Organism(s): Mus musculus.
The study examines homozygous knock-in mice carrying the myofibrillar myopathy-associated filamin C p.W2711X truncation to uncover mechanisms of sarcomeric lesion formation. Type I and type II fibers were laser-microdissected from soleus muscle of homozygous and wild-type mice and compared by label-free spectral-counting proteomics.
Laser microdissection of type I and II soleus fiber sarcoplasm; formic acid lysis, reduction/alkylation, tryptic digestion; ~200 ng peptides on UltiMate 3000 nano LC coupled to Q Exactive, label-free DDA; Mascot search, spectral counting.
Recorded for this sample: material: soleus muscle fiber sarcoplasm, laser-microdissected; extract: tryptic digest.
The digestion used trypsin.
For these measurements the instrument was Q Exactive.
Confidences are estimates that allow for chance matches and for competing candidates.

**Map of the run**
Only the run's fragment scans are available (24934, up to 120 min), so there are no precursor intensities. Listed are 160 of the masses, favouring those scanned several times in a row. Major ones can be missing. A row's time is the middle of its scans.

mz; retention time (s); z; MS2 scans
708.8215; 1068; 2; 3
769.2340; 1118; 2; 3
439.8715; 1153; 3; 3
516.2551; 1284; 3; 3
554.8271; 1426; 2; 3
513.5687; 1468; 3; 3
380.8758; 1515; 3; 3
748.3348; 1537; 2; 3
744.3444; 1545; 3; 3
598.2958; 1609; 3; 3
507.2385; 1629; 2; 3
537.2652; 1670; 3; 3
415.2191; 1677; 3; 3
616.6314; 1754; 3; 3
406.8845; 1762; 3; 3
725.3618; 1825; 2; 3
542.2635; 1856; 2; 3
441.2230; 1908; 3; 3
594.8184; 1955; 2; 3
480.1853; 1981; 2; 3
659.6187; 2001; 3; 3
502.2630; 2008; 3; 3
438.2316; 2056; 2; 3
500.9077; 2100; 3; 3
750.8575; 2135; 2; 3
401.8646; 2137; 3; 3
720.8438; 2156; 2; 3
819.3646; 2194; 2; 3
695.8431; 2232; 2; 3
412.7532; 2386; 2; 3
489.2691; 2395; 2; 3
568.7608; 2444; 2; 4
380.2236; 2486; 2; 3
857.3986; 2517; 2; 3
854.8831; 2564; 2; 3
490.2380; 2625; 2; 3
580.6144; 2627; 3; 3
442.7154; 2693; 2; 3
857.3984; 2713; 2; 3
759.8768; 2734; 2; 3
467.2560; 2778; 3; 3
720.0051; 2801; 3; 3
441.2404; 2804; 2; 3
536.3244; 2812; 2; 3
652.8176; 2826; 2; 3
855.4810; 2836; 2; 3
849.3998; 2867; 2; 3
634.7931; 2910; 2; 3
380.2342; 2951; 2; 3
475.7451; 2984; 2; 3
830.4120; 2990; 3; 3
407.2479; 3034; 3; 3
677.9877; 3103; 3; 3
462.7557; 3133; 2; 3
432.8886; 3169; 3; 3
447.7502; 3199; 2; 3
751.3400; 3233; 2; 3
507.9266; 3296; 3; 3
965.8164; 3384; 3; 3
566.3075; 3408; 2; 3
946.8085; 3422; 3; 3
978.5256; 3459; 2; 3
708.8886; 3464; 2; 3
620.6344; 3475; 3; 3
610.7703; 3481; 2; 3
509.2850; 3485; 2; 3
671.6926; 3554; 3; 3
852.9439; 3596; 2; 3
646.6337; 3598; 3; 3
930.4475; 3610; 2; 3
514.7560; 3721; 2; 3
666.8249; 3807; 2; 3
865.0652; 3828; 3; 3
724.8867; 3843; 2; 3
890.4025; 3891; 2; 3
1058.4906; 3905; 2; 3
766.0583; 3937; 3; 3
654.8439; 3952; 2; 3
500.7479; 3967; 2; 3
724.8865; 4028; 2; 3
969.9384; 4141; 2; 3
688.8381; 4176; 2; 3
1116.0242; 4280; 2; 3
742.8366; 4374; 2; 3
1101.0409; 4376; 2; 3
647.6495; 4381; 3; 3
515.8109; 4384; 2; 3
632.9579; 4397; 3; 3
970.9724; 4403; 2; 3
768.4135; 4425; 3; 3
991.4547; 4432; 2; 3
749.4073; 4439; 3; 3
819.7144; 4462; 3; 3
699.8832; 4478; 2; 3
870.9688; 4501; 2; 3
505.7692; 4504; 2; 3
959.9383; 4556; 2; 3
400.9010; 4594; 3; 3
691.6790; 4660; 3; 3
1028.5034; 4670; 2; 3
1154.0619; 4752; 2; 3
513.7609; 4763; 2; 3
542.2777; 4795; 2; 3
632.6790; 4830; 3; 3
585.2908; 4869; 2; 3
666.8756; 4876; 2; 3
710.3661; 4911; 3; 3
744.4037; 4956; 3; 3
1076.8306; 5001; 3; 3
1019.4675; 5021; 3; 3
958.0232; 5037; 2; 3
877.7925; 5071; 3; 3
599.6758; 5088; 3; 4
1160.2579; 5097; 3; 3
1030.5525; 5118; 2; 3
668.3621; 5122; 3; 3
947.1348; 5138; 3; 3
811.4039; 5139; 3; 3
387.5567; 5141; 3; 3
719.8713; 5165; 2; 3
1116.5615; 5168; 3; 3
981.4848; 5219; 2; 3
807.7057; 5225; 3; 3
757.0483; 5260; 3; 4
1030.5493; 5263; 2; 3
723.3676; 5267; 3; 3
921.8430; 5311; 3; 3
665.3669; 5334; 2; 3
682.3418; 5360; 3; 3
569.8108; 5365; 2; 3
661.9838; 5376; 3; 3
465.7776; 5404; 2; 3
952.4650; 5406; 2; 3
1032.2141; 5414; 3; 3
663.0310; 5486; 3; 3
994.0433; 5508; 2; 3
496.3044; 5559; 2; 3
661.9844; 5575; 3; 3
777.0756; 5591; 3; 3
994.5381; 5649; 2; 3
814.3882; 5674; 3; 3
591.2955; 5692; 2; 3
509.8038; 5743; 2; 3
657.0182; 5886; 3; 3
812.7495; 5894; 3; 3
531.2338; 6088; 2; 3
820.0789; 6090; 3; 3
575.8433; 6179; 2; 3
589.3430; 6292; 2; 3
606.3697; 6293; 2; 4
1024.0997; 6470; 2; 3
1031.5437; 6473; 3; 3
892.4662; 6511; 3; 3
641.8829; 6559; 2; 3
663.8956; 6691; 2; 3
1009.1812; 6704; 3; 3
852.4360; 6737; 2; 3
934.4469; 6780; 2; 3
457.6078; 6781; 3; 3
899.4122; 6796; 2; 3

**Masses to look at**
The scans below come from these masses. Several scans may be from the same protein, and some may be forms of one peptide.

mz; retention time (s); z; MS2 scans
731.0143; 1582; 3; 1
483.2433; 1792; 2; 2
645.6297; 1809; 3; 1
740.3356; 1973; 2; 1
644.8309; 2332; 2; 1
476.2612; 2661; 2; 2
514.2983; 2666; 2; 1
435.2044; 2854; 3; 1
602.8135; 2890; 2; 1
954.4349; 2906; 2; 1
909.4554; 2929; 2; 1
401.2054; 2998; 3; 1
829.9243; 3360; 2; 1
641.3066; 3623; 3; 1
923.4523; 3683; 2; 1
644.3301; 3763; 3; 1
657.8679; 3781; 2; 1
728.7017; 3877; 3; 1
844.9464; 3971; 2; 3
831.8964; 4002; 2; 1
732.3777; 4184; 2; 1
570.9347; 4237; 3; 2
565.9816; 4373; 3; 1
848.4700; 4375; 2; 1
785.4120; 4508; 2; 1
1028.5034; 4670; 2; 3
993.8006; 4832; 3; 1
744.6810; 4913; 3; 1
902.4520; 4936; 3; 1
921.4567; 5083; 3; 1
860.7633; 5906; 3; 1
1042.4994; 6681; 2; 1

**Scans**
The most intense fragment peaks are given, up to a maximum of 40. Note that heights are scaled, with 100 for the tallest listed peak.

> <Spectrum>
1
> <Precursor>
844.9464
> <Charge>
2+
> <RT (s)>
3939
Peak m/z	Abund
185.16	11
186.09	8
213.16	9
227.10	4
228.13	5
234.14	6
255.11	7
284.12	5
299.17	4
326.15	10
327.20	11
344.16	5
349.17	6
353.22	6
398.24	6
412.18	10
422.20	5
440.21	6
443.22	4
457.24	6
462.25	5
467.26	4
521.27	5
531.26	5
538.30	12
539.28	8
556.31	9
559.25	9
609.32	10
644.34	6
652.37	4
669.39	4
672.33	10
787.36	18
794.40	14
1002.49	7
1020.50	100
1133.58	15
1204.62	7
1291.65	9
Top hit: VLNASAIPEGQFIDSK (high, 99%)
Source protein: Myosin-1 (Myh1, Q5SX40) (or a close relative)
Explained peaks:
234.14: y2
349.17: y3
462.25: y4
609.32: y5
794.40: y7
1020.50: y9
1133.58: y10
1204.62: y11
1291.65: y12
213.16: b2
327.20: b3
398.24: b4
556.31: b6
669.39: b7
1002.49: y9-H2O
467.26: b5-H2O
538.30: b6-H2O
539.28: b6-NH3
652.37: b7-NH3
185.16: a2
186.09: int NA
227.10: int PE
228.13: int LN
284.12: int PEG
299.17: int LNA
344.16: int NASA
412.18: int PEGQ
559.25: int PEGQF
672.33: int PEGQFI

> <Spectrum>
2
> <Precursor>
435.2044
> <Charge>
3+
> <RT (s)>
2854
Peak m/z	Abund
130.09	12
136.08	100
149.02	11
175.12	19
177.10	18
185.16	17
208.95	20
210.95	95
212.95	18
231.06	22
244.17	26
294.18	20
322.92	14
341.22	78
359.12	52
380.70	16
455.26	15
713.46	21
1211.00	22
Top hit: DDQVYPMNPPK (high, 99%)
Source protein: Myosin-1 (Myh1, Q5SX40)
Explained peaks:
244.17: y2
341.22: y3
455.26: y4
231.06: b2
359.12: b3
130.09: y1-NH3
136.08: Imm-Y

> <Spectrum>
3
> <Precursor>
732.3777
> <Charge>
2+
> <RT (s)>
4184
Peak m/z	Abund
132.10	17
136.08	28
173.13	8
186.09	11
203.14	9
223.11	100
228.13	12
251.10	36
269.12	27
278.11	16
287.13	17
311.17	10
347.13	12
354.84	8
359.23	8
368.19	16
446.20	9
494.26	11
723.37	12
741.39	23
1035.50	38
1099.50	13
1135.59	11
Top hit: GQTVQQVYNSVGAL (fairly high, 90%)
Source protein: Myosin-1 (Myh1, Q5SX40) (or a close relative)
Explained peaks:
132.10: y1
203.14: y2
359.23: y4
723.37: y7
186.09: b2
287.13: b3
741.39: b7
269.12: b3-H2O
368.19: b4-H2O
228.13: int VGA
136.08: Imm-Y

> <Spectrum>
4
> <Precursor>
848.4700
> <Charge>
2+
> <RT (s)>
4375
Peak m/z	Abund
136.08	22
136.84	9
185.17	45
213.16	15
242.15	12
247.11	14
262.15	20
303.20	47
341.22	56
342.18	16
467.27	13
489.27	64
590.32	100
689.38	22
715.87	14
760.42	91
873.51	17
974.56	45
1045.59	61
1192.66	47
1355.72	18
Top hit: VIQYFATIAVTGEK[Formyl]K (fairly high, 85%); or anything else (very low, 15%)
Source protein: Myosin-1 (Myh1, Q5SX40)
Explained peaks:
303.20: y2
489.27: y4
590.32: y5
689.38: y6
760.42: y7
873.51: y8
974.56: y9
1045.59: y10
1192.66: y11
1355.72: y12
213.16: b2
341.22: b3
185.17: a2
242.15: int IQ
136.08: Imm-Y

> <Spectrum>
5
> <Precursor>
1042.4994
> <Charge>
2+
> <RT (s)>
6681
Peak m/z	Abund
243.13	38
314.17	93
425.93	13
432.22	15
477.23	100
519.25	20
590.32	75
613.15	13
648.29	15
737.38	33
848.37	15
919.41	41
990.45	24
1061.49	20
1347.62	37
Top hit: [Formyl]-TLAYLFSGAAAAAEAESGGGGGK (fairly high, 90%)
Source protein: Myosin-1 (Myh1, Q5SX40)
Explained peaks:
432.22: y6
519.25: y7
648.29: y8
848.37: y10
919.41: y11
990.45: y12
1061.49: y13
1347.62: y17
243.13: b2
314.17: b3
477.23: b4
590.32: b5
737.38: b6

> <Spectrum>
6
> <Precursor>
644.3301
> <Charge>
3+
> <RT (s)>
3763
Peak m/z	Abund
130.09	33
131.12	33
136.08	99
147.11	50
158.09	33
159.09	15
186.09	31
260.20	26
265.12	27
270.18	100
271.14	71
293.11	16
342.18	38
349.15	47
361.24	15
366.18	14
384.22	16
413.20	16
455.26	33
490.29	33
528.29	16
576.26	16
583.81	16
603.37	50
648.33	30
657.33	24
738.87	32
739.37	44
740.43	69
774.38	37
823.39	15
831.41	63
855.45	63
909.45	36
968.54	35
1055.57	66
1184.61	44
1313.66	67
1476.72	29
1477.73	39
Top hit: IK[Formyl]NAYEESLDHLETLK (fairly high, 90%)
Source protein: Myosin-1 (Myh1, Q5SX40)
Explained peaks:
147.11: y1
260.20: y2
361.24: y3
490.29: y4
603.37: y5
740.43: y6
855.45: y7
968.54: y8
1055.57: y9
528.29: y9++
1184.61: y10
1313.66: y11
657.33: y11++
1476.72: y12
738.87: y12++
774.38: y13++
831.41: y14++
909.45: y15++
270.18: b2
384.22: b3
455.26: b4
130.09: y1-NH3
583.81: y10-H2O++
648.33: y11-H2O++
158.09: int NA-CO
186.09: int NA
265.12: int YE-CO
271.14: int K[Formyl]N
293.11: int YE
342.18: int K[Formyl]NA
349.15: int NAY
366.18: int LDH
136.08: Imm-Y
739.37: y12++ iso1
1477.73: y12 iso1

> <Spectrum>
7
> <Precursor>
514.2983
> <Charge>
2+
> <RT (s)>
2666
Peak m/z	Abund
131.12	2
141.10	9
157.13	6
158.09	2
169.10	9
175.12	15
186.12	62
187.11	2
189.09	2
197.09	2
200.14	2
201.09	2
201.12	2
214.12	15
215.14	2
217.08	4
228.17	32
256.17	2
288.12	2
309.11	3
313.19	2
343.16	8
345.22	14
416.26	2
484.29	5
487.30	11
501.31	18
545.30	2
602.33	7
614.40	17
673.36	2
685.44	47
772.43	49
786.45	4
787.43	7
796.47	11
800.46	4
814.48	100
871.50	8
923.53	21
Top hit: NVEAIK[Formyl]GLR (fairly high, 90%)
Source protein: Myosin-1 (Myh1, Q5SX40)
Explained peaks:
175.12: y1
345.22: y3
501.31: y4
614.40: y5
685.44: y6
814.48: y7
214.12: b2
343.16: b3
158.09: y1-NH3
484.29: y4-NH3
796.47: y7-H2O
197.09: b2-NH3
186.12: a2
201.09: int EA

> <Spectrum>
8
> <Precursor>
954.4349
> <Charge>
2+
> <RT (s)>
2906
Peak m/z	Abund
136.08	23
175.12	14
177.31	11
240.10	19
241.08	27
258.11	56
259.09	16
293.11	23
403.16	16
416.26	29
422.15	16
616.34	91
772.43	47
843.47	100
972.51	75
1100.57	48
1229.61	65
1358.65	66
Top hit: EQYEEEQEAK[Formyl]AELQR (fairly high, 90%)
Source protein: Myosin-1 (Myh1, Q5SX40) (or a close relative)
Explained peaks:
175.12: y1
416.26: y3
616.34: y5
772.43: y6
843.47: y7
972.51: y8
1100.57: y9
1229.61: y10
1358.65: y11
258.11: b2
240.10: b2-H2O
241.08: b2-NH3
403.16: b3-H2O
259.09: int EE
293.11: int YE
422.15: int YEE
136.08: Imm-Y

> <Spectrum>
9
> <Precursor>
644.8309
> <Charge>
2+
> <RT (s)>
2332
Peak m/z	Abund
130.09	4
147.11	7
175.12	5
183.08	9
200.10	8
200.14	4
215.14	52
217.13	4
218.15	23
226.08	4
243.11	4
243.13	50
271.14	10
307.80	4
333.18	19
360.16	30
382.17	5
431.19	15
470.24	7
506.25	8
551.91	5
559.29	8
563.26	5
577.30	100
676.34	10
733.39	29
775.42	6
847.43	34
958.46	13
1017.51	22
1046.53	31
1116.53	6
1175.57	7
Top hit: IEAQNK[Formyl]PFDAK (fairly high, 90%)
Source protein: Myosin-1 (Myh1, Q5SX40) (or a close relative)
Explained peaks:
147.11: y1
218.15: y2
333.18: y3
577.30: y5
733.39: y6
847.43: y7
1046.53: y9
1175.57: y10
243.13: b2
130.09: y1-NH3
200.14: y2-H2O
559.29: y5-H2O
958.46: y8-NH3
470.24: b8-NH3++
563.26: b10-NH3++
215.14: a2
200.10: int AQ
243.11: int QN
271.14: int NK[Formyl]
360.16: int PFD
431.19: int PFDA

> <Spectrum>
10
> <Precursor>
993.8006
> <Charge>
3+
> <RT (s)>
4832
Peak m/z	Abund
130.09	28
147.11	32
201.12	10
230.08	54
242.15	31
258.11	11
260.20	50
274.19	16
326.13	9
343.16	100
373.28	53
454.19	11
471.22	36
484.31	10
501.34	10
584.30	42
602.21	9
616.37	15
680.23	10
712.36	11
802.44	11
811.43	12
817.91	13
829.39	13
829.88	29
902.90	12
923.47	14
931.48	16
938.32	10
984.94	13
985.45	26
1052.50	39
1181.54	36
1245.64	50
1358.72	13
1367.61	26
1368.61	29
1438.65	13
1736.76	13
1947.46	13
Top hit: NDLQLQVQSEADSLADAEERC[Trioxidation]DQLIK (fairly high, 85%); or anything else (very low, 15%)
Source protein: Myosin-1 (Myh1, Q5SX40)
Explained peaks:
147.11: y1
260.20: y2
373.28: y3
501.34: y4
616.37: y5
923.47: y7
1052.50: y8
1181.54: y9
1367.61: y11
1438.65: y12
230.08: b2
343.16: b3
471.22: b4
584.30: b5
712.36: b6
811.43: b7
130.09: y1-NH3
484.31: y4-NH3
1736.76: y15-NH3
326.13: b3-NH3
454.19: b4-NH3
201.12: int SL
242.15: int LQ
258.11: int ADA
1368.61: y11 iso1

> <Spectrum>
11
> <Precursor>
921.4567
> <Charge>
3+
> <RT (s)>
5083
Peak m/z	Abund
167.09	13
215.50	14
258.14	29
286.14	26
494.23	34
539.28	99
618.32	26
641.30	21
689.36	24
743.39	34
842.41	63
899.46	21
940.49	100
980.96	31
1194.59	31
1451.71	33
Top hit: [Carbamidomethyl]-VEAHFSLVHYAGTVDYNIAGWLDK (very low, 35%); or anything else (medium, 65%)
Source protein: Myosin-1 (Myh1, Q5SX40), if the peptide is right
Explained peaks:
618.32: y5
689.36: y6
1194.59: y10
1451.71: y13
286.14: b2
494.23: b4
641.30: b5
940.49: b8
539.28: b9++
842.41: b15++
980.96: b17++
899.46: y8-NH3
258.14: a2

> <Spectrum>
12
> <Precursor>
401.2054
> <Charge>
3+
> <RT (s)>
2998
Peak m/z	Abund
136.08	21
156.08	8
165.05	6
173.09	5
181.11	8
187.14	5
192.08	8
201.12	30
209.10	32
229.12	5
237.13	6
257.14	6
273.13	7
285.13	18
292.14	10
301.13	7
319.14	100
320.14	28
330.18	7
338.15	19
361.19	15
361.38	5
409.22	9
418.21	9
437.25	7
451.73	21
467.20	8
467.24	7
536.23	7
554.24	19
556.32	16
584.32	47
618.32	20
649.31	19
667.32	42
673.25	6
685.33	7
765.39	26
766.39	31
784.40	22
Top hit: VEAHFSLVHY (high, 99%)
Source protein: Myosin-1 (Myh1, Q5SX40)
Explained peaks:
319.14: y2
418.21: y3
618.32: y5
765.39: y6
451.73: y7++
229.12: b2
784.40: b7
301.13: y2-H2O
766.39: b7-H2O
201.12: a2
181.11: int AH-CO
209.10: int AH
237.13: int VH
257.14: int HF-CO
285.13: int HF
320.14: int EAH-H2O
338.15: int EAH
437.25: int SLVH
136.08: Imm-Y

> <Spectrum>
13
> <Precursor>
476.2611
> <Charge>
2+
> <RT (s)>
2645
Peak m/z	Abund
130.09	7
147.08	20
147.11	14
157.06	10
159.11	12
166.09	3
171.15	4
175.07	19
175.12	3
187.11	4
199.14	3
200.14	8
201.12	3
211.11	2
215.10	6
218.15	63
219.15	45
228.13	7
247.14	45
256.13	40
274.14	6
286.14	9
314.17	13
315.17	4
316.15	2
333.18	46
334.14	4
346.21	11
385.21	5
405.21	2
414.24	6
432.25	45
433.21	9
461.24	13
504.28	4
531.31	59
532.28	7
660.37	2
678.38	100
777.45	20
Top hit: SSVFVVDAK (high, 99%)
Source protein: Myosin-1 (Myh1, Q5SX40) (or a close relative)
Explained peaks:
147.11: y1
218.15: y2
333.18: y3
432.25: y4
531.31: y5
678.38: y6
777.45: y7
175.07: b2
274.14: b3
130.09: y1-NH3
200.14: y2-H2O
201.12: y2-NH3
315.17: y3-H2O
316.15: y3-NH3
414.24: y4-H2O
660.37: y6-H2O
157.06: b2-H2O
256.13: b3-H2O
147.08: a2
159.11: int SV-CO
171.15: int VV-CO
187.11: int SV
199.14: int VV
215.10: int VD
219.15: int VF-CO
247.14: int VF
286.14: int VDA
314.17: int VVD
346.21: int VFV
385.21: int VVDA
461.24: int FVVD

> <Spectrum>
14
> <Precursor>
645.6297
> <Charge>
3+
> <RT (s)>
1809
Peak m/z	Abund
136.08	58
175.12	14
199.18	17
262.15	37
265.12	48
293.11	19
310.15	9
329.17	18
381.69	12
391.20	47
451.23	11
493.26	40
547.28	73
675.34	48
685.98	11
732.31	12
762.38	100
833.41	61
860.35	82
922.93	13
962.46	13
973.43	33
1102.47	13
Top hit: YEETHAELEASQK[Formyl]ESR (fairly high, 90%)
Source protein: Myosin-1 (Myh1, Q5SX40)
Explained peaks:
175.12: y1
262.15: y2
391.20: y3
547.28: y4
675.34: y5
762.38: y6
381.69: y6++
833.41: y7
962.46: y8
293.11: b2
860.35: b7
973.43: b8
1102.47: b9
329.17: y5-H2O++
265.12: a2
310.15: int THA
451.23: int HAEL
136.08: Imm-Y

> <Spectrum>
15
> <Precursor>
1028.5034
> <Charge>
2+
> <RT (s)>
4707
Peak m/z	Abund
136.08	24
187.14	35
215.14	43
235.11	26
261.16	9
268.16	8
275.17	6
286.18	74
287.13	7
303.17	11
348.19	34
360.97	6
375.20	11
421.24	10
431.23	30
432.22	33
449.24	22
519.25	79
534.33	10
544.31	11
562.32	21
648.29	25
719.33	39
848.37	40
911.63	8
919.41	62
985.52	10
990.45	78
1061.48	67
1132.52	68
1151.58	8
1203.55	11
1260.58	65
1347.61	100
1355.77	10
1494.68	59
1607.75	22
Against scan 5, this peptide measures about 27.99 Da lighter. Shared peaks include that scan's y6, y7, y8, y10, y11, y12, y13 and y17. Shifted by that mass: scan 5's b2 to 215.14, b3 to 286.18, b4 to 449.24, b5 to 562.32.
Top hit: TLAYLFSGAAAAAEAESGGGGGK (high, 99%)
Source protein: Myosin-1 (Myh1, Q5SX40)
Explained peaks:
261.16: y3
375.20: y5
432.22: y6
519.25: y7
648.29: y8
719.33: y9
848.37: y10
919.41: y11
990.45: y12
1061.48: y13
1132.52: y14
1203.55: y15
1260.58: y16
1347.61: y17
1494.68: y18
215.14: b2
286.18: b3
449.24: b4
562.32: b5
268.16: b3-H2O
431.23: b4-H2O
544.31: b5-H2O
187.14: a2
421.24: a4
534.33: a5
235.11: int AY
287.13: int SGAA
348.19: int LAY
136.08: Imm-Y

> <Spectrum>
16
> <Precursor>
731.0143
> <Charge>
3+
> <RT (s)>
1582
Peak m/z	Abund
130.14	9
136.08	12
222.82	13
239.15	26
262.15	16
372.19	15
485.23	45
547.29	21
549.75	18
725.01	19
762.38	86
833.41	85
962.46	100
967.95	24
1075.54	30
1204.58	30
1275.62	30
Relative to scan 14, the neutral mass is about 256.15 Da heavier. The peaks in common include scan 14's y2, y4, y6, y7 and y8.
Top hit: QKYEETHAELEASQK[Formyl]ESR (fairly high, 90%)
Source protein: Myosin-1 (Myh1, Q5SX40)
Explained peaks:
262.15: y2
547.29: y4
762.38: y6
833.41: y7
962.46: y8
1075.54: y9
1204.58: y10
1275.62: y11
967.95: y16++
239.15: b2-H2O
485.23: b8-H2O++
549.75: b9-H2O++
725.01: p-H2O+++
372.19: int SQK[Formyl]
136.08: Imm-Y

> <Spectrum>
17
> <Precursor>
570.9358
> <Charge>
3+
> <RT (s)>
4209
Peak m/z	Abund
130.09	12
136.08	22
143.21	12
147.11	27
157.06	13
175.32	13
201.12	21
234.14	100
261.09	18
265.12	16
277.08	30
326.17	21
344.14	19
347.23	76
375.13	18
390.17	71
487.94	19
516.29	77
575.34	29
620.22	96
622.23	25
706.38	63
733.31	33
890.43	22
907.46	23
Top hit: M[Oxidation]EIDDLASNMEVISK (high, 99%)
Source protein: Myosin-1 (Myh1, Q5SX40)
Explained peaks:
147.11: y1
234.14: y2
347.23: y3
575.34: y5
706.38: y6
907.46: y8
277.08: b2
390.17: b3
620.22: b5
733.31: b6
130.09: y1-NH3
890.43: y8-NH3
326.17: b3-CH4SO
201.12: int IS
261.09: int ME
344.14: int IDD
375.13: int NME

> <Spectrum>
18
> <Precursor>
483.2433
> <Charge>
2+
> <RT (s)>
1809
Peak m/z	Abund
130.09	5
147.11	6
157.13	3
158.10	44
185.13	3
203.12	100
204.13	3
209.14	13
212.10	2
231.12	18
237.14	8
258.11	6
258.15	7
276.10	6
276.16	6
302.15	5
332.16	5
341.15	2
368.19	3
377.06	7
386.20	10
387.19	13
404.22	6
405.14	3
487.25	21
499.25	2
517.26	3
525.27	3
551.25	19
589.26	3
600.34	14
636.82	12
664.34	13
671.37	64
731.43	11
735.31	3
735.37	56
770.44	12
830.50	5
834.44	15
Top hit: MVALM[Oxidation]QEK (high, 99%)
Source protein: Myosin-1 (Myh1, Q5SX40) (or a close relative)
Explained peaks:
147.11: y1
276.16: y2
404.22: y3
551.25: y4
664.34: y5
735.37: y6
368.19: y6++
834.44: y7
231.12: b2
302.15: b3
130.09: y1-NH3
258.15: y2-H2O
386.20: y3-H2O
387.19: y3-NH3
487.25: y4-CH4SO
600.34: y5-CH4SO
671.37: y6-CH4SO
770.44: y7-CH4SO
203.12: a2
157.13: int AL-CO
185.13: int AL
258.11: int QE
276.10: int M[Oxidation]Q
332.16: int ALM[Oxidation]
405.14: int M[Oxidation]QE

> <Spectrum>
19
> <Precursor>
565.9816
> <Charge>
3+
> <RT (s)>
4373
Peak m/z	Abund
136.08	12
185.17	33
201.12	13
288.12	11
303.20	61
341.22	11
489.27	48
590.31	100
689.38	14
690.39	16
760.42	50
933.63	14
Top hit: VIQYFATIAVTGEK[Formyl]K (very low, 35%); or anything else (medium, 65%)
Source protein: Myosin-1 (Myh1, Q5SX40), if the peptide is right
Explained peaks:
303.20: y2
489.27: y4
590.31: y5
689.38: y6
760.42: y7
341.22: b3
185.17: a2
201.12: int VT
288.12: int TGE
136.08: Imm-Y

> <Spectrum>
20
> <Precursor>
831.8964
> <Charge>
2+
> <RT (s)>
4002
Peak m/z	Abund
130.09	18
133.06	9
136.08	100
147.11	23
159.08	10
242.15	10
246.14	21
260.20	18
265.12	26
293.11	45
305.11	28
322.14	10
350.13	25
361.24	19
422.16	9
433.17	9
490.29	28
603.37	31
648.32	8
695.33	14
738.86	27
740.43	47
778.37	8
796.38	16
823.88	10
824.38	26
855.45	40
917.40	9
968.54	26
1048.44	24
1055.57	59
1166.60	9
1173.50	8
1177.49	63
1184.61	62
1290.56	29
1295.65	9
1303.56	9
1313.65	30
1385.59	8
Relative to scan 6, the neutral mass is about 268.19 Da lighter. Recurring here: that scan's y5, y6, y7, y8, y9, y10, y11 and y12++.
Top hit: N[Deamidated]AYEESLDHLETLK (high, 98%)
Source protein: Myosin-1 (Myh1, Q5SX40)
Explained peaks:
147.11: y1
260.20: y2
361.24: y3
490.29: y4
603.37: y5
740.43: y6
855.45: y7
968.54: y8
1055.57: y9
1184.61: y10
1313.65: y11
738.86: y12++
350.13: b3
1173.50: b10
130.09: y1-NH3
1166.60: y10-H2O
1295.65: y11-H2O
648.32: y11-H2O++
1385.59: b12-H2O
159.08: a2
322.14: a3
265.12: int YE-CO
293.11: int YE
422.16: int YEE
136.08: Imm-Y

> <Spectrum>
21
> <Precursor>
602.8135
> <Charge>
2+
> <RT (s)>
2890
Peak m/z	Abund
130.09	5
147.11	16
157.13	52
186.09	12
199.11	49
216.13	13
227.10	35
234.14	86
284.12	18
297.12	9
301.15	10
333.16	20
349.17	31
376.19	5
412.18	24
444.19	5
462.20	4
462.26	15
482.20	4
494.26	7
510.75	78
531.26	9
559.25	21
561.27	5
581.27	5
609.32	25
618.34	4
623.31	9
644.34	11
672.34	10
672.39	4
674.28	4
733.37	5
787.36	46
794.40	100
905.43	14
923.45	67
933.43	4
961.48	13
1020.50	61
Relative to scan 1, the neutral mass is about 484.27 Da lighter. The peaks in common include scan 1's y2, y3, y4, y5, y7 and y9.
Top hit: AIPEGQFIDSK (high, 99%)
Source protein: Myosin-1 (Myh1, Q5SX40) (or a close relative)
Explained peaks:
147.11: y1
234.14: y2
349.17: y3
462.26: y4
609.32: y5
794.40: y7
923.45: y8
1020.50: y9
510.75: y9++
130.09: y1-NH3
216.13: y2-H2O
905.43: y8-H2O
157.13: a2
186.09: int GQ
199.11: int PE-CO
227.10: int PE
284.12: int PEG
333.16: int GQF
376.19: int FID
412.18: int PEGQ
462.20: int EGQF
559.25: int PEGQF
672.34: int PEGQFI

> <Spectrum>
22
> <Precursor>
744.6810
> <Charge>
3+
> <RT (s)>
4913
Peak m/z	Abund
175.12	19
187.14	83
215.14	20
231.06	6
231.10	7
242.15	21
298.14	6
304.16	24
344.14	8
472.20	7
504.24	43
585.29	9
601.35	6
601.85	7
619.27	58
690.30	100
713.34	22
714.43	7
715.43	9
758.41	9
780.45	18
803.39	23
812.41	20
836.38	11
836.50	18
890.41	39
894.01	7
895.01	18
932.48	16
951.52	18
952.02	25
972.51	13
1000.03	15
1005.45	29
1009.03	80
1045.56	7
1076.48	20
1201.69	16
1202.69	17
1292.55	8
Top hit: N[Deamidated]DLQLQVQSEADSLADAEER (high, 98%)
Source protein: Myosin-1 (Myh1, Q5SX40) (or a close relative)
Explained peaks:
175.12: y1
304.16: y2
504.24: y4
619.27: y5
690.30: y6
803.39: y7
890.41: y8
1005.45: y9
1076.48: y10
1292.55: y12
231.06: b2
344.14: b3
472.20: b4
585.29: b5
713.34: b6
812.41: b7
242.15: int LQ

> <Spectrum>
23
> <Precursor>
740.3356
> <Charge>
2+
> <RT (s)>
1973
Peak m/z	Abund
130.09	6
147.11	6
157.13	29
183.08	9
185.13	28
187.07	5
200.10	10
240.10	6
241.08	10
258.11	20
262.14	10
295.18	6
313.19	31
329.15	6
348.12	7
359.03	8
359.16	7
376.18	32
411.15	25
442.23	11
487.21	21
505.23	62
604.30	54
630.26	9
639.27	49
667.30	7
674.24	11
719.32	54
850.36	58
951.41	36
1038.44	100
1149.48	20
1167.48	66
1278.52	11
Top hit: LAQESTMDVENDK (high, 99%)
Source protein: Myosin-1 (Myh1, Q5SX40)
Explained peaks:
147.11: y1
262.14: y2
376.18: y3
505.23: y4
604.30: y5
719.32: y6
850.36: y7
951.41: y8
1038.44: y9
1167.48: y10
185.13: b2
313.19: b3
442.23: b4
130.09: y1-NH3
359.16: y3-NH3
487.21: y4-H2O
1149.48: y10-H2O
1278.52: y11-NH3
639.27: y11-H2O++
295.18: b3-H2O
157.13: a2
200.10: int AQ
240.10: int QE-H2O
258.11: int QE
329.15: int AQE
348.12: int TMD

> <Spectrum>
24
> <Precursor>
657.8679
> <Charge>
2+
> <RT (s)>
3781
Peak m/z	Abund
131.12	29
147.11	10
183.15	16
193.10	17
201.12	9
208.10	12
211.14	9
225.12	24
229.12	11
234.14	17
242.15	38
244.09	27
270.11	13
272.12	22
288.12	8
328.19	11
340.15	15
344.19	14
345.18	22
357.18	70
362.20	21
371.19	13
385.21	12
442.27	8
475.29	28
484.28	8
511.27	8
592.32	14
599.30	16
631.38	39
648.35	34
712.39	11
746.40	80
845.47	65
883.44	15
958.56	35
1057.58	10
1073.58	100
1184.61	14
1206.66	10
Top hit: LQDLVDK[Formyl]LQSK (fairly high, 90%)
Source protein: Myosin-1 (Myh1, Q5SX40)
Explained peaks:
147.11: y1
234.14: y2
362.20: y3
475.29: y4
631.38: y5
746.40: y6
845.47: y7
958.56: y8
1073.58: y9
242.15: b2
357.18: b3
344.19: y3-H2O
345.18: y3-NH3
1184.61: y10-NH3
592.32: y10-H2O++
225.12: b2-NH3
340.15: b3-NH3
201.12: int DL-CO
229.12: int DL
244.09: int QD
272.12: int DK[Formyl]
328.19: int DLV
371.19: int VDK[Formyl]
385.21: int DK[Formyl]L
484.28: int LVDK[Formyl]

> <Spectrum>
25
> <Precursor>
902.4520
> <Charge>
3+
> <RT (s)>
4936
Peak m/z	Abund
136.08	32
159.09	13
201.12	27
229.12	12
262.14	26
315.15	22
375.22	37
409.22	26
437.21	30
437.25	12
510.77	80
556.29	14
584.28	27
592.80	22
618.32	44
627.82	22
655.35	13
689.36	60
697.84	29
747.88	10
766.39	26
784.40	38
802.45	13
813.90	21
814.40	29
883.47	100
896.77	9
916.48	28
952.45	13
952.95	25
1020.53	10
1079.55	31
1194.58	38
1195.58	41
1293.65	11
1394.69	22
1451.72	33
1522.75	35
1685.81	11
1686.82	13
Top hit: VEAHFSLVHYAGTVDYNIAGWLDK (high, 99%)
Source protein: Myosin-1 (Myh1, Q5SX40)
Explained peaks:
262.14: y2
375.22: y3
618.32: y5
689.36: y6
802.45: y7
916.48: y8
1079.55: y9
1194.58: y10
1293.65: y11
1394.69: y12
697.84: y12++
1451.72: y13
1522.75: y14
1685.81: y15
229.12: b2
437.21: b4
584.28: b5
784.40: b7
883.47: b8
1020.53: b9
510.77: b9++
627.82: b11++
813.90: b15++
952.45: b17++
766.39: b7-H2O
201.12: a2
409.22: a4
556.29: a5
896.77: p-NH3+++
315.15: int AGW
437.25: int SLVH
136.08: Imm-Y
159.09: Imm-W
814.40: b15++ iso1
952.95: b17++ iso1
1195.58: y10 iso1
1686.82: y15 iso1

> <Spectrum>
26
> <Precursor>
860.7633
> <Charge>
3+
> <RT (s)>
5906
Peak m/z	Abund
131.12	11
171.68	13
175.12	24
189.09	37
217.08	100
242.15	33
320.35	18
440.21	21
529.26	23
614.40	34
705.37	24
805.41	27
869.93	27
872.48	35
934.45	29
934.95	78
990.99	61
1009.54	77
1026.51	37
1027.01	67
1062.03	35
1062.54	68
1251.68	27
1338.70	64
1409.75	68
Top hit: SELQAALEEAEASLEHEEGK[Formyl]ILR (fairly high, 85%); or anything else (very low, 15%)
Source protein: Myosin-1 (Myh1, Q5SX40)
Explained peaks:
175.12: y1
614.40: y5
872.48: y7
1009.54: y8
1251.68: y10
1338.70: y11
1409.75: y12
705.37: y12++
805.41: y14++
869.93: y15++
934.45: y16++
990.99: y17++
1026.51: y18++
1062.03: y19++
217.08: b2
529.26: b5
440.21: b4-H2O
189.09: a2
242.15: int LQ
1027.01: y18++ iso1
1062.54: y19++ iso1

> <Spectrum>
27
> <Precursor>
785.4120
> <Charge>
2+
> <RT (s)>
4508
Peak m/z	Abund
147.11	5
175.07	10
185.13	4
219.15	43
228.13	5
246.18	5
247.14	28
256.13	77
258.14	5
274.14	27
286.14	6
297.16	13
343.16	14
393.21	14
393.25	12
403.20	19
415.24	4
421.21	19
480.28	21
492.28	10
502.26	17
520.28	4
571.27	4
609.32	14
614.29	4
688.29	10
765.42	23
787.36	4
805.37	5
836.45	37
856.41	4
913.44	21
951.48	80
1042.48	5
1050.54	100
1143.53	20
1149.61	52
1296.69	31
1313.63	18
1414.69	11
Compared with scan 13, this peptide measures about 618.30 Da heavier. The peaks in common include that scan's b2, b3 and y1. Moved by the same mass: that scan's y2 to 836.45 (y7 here), y3 to 951.48 (y8 here), y4 to 1050.54 (y9 here), y5 to 1149.61 (y10 here), y6 to 1296.69 (y11 here).
Top hit: SSVFVVDAK[Formyl]ESFVK (fairly high, 90%)
Source protein: Myosin-1 (Myh1, Q5SX40)
Explained peaks:
147.11: y1
246.18: y2
393.25: y3
480.28: y4
609.32: y5
765.42: y6
836.45: y7
951.48: y8
1050.54: y9
1149.61: y10
1296.69: y11
175.07: b2
274.14: b3
421.21: b4
520.28: b5
256.13: b3-H2O
403.20: b4-H2O
502.26: b5-H2O
393.21: a4
492.28: a5
219.15: int VF-CO
228.13: int AK[Formyl]
247.14: int VF
258.14: int K[Formyl]E-CO
286.14: int K[Formyl]E
343.16: int DAK[Formyl]

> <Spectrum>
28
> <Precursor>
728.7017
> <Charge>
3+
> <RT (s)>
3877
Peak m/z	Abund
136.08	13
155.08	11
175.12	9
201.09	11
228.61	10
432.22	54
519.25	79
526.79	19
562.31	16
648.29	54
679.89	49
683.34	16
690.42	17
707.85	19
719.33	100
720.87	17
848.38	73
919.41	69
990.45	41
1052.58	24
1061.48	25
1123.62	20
Compared with scan 15, this peptide measures about 128.09 Da heavier. The peaks in common include that scan's y6, y7, y8, y9, y10, y11, y12 and y13. Moved by the same mass: scan 15's b5 to 690.42 (b6 here).
Top hit: KTLAYLFSGAAAAAEAESGGGGGK (fairly high, 90%)
Source protein: Myosin-1 (Myh1, Q5SX40)
Explained peaks:
432.22: y6
519.25: y7
648.29: y8
719.33: y9
848.38: y10
919.41: y11
990.45: y12
1061.48: y13
690.42: b6
1052.58: b10
526.79: b10++
1123.62: b11
562.31: b11++
201.09: int AE
136.08: Imm-Y

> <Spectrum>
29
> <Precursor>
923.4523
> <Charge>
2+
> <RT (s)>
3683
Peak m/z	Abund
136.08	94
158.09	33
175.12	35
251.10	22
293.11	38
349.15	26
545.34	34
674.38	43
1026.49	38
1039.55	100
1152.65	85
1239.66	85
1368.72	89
Top hit: NAYEESLDHLETLK[Formyl]R (fairly high, 90%)
Source protein: Myosin-1 (Myh1, Q5SX40)
Explained peaks:
175.12: y1
545.34: y4
674.38: y5
1039.55: y8
1152.65: y9
1239.66: y10
1368.72: y11
349.15: b3
158.09: a2
293.11: int YE
136.08: Imm-Y

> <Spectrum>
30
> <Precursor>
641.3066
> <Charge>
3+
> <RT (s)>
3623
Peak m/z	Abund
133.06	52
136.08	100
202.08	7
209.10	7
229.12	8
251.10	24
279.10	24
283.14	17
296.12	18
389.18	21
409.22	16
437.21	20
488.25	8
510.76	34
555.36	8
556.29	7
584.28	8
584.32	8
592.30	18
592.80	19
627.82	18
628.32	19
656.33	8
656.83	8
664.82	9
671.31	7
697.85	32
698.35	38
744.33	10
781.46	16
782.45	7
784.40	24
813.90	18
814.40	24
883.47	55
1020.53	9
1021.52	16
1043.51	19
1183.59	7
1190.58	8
Compared with scan 25, the neutral mass is about 783.44 Da lighter. The peaks in common include that scan's b4, b5, b7, b8, b9, b9++, b11++ and b15++.
Top hit: VEAHFSLVHYAGTVDYN (high, 99%)
Source protein: Myosin-1 (Myh1, Q5SX40)
Explained peaks:
133.06: y1
296.12: y2
229.12: b2
437.21: b4
584.28: b5
671.31: b6
784.40: b7
883.47: b8
1020.53: b9
510.76: b9++
1183.59: b10
592.30: b10++
627.82: b11++
656.33: b12++
813.90: b15++
279.10: y2-NH3
697.85: b13-H2O++
409.22: a4
556.29: a5
209.10: int AH
136.08: Imm-Y
592.80: b10++ iso1
628.32: b11++ iso1
656.83: b12++ iso1
698.35: b13-H2O++ iso1
814.40: b15++ iso1

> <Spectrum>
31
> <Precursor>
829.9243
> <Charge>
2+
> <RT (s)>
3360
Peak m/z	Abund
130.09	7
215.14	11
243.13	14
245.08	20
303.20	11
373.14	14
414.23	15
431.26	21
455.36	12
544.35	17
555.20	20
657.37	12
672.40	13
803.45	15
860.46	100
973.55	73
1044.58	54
Top hit: IEDEQALGMQLQK[Formyl]K (fairly high, 90%)
Source protein: Myosin-1 (Myh1, Q5SX40) (or a close relative)
Explained peaks:
303.20: y2
431.26: y3
544.35: y4
672.40: y5
803.45: y6
860.46: y7
973.55: y8
1044.58: y9
243.13: b2
130.09: y1-NH3
414.23: y3-NH3
215.14: a2
245.08: int ED
373.14: int DEQ

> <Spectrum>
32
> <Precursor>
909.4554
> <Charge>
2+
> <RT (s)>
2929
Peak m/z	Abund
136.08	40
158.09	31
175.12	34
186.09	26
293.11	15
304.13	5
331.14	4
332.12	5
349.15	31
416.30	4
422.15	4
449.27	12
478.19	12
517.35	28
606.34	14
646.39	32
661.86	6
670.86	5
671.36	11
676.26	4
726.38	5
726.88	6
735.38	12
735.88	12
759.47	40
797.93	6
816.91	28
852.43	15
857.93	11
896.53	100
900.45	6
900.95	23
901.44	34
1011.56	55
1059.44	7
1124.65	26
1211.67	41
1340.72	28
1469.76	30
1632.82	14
Relative to scan 29, the neutral mass is about 27.99 Da lighter. The peaks in common include scan 29's b3 and y1. Moved by the same mass: that scan's y4 to 517.35, y5 to 646.39, y8 to 1011.56, y9 to 1124.65, y10 to 1211.67.
Top hit: NAYEESLDHLETLKR (high, 99%)
Source protein: Myosin-1 (Myh1, Q5SX40)
Explained peaks:
175.12: y1
416.30: y3
517.35: y4
646.39: y5
759.47: y6
896.53: y7
1011.56: y8
1124.65: y9
1211.67: y10
606.34: y10++
1340.72: y11
670.86: y11++
1469.76: y12
735.38: y12++
1632.82: y13
816.91: y13++
852.43: y14++
186.09: b2
349.15: b3
478.19: b4
1059.44: b9
661.86: y11-H2O++
726.38: y12-H2O++
331.14: b3-H2O
332.12: b3-NH3
676.26: b6-H2O
158.09: a2
900.45: p-H2O++
900.95: p-NH3++
293.11: int YE
422.15: int YEE
136.08: Imm-Y
726.88: y12-H2O++ iso1
735.88: y12++ iso1
901.44: p-NH3++ iso1

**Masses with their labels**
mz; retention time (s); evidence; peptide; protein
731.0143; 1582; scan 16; QKYEETHAELEASQK[Formyl]ESR; Myh1
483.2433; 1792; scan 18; MVALM[Oxidation]QEK; Myh1 (or a close relative)
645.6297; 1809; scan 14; YEETHAELEASQK[Formyl]ESR; Myh1
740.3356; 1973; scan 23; LAQESTMDVENDK; Myh1
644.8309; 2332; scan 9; IEAQNK[Formyl]PFDAK; Myh1 (or a close relative)
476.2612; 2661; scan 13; SSVFVVDAK; Myh1 (or a close relative)
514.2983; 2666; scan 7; NVEAIK[Formyl]GLR; Myh1
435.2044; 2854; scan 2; DDQVYPMNPPK; Myh1
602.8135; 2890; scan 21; AIPEGQFIDSK; Myh1 (or a close relative)
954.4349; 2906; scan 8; EQYEEEQEAK[Formyl]AELQR; Myh1 (or a close relative)
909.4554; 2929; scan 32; NAYEESLDHLETLKR; Myh1
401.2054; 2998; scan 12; VEAHFSLVHY; Myh1
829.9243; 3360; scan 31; IEDEQALGMQLQK[Formyl]K; Myh1 (or a close relative)
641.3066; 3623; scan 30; VEAHFSLVHYAGTVDYN; Myh1
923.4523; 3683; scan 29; NAYEESLDHLETLK[Formyl]R; Myh1
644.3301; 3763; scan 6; IK[Formyl]NAYEESLDHLETLK; Myh1
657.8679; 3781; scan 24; LQDLVDK[Formyl]LQSK; Myh1
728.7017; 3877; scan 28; KTLAYLFSGAAAAAEAESGGGGGK; Myh1
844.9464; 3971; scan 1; VLNASAIPEGQFIDSK; Myh1 (or a close relative)
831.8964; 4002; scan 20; N[Deamidated]AYEESLDHLETLK; Myh1
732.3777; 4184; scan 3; GQTVQQVYNSVGAL; Myh1 (or a close relative)
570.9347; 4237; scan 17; M[Oxidation]EIDDLASNMEVISK; Myh1
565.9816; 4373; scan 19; VIQYFATIAVTGEK[Formyl]K (only a guess); Myh1, if the peptide is right
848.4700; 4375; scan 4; VIQYFATIAVTGEK[Formyl]K; Myh1
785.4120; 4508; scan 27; SSVFVVDAK[Formyl]ESFVK; Myh1
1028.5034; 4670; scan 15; TLAYLFSGAAAAAEAESGGGGGK; Myh1
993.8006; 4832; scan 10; NDLQLQVQSEADSLADAEERC[Trioxidation]DQLIK; Myh1
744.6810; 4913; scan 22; N[Deamidated]DLQLQVQSEADSLADAEER; Myh1 (or a close relative)
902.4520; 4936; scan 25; VEAHFSLVHYAGTVDYNIAGWLDK; Myh1
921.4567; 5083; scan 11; [Carbamidomethyl]-VEAHFSLVHYAGTVDYNIAGWLDK (only a guess); Myh1, if the peptide is right
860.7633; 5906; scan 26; SELQAALEEAEASLEHEEGK[Formyl]ILR; Myh1
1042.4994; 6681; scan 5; [Formyl]-TLAYLFSGAAAAAEAESGGGGGK; Myh1

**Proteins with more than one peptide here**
- Scans 1, 2, 3, 4, 5, 6, 7, 8, 9, 10, 12, 13, 14, 15, 16, 17, 18, 20, 21, 22, 23, 24, 25, 26, 27, 28, 29, 30, 31 and 32: 28 peptides of Myosin-1 (Myh1, Q5SX40). These scans cover residues 25-49, 74-84, 192-206, 417-430, 576-599, 618-641, 731-746, 884-917, 1068-1080, 1101-1114, 1233-1247, 1352-1366, 1465-1482, 1491-1507, 1545-1567, 1840-1848 and 1871-1881 of its 1942 residues. 9 of the peptides could also come from a close relative. Scans 11 and 19 may belong here too.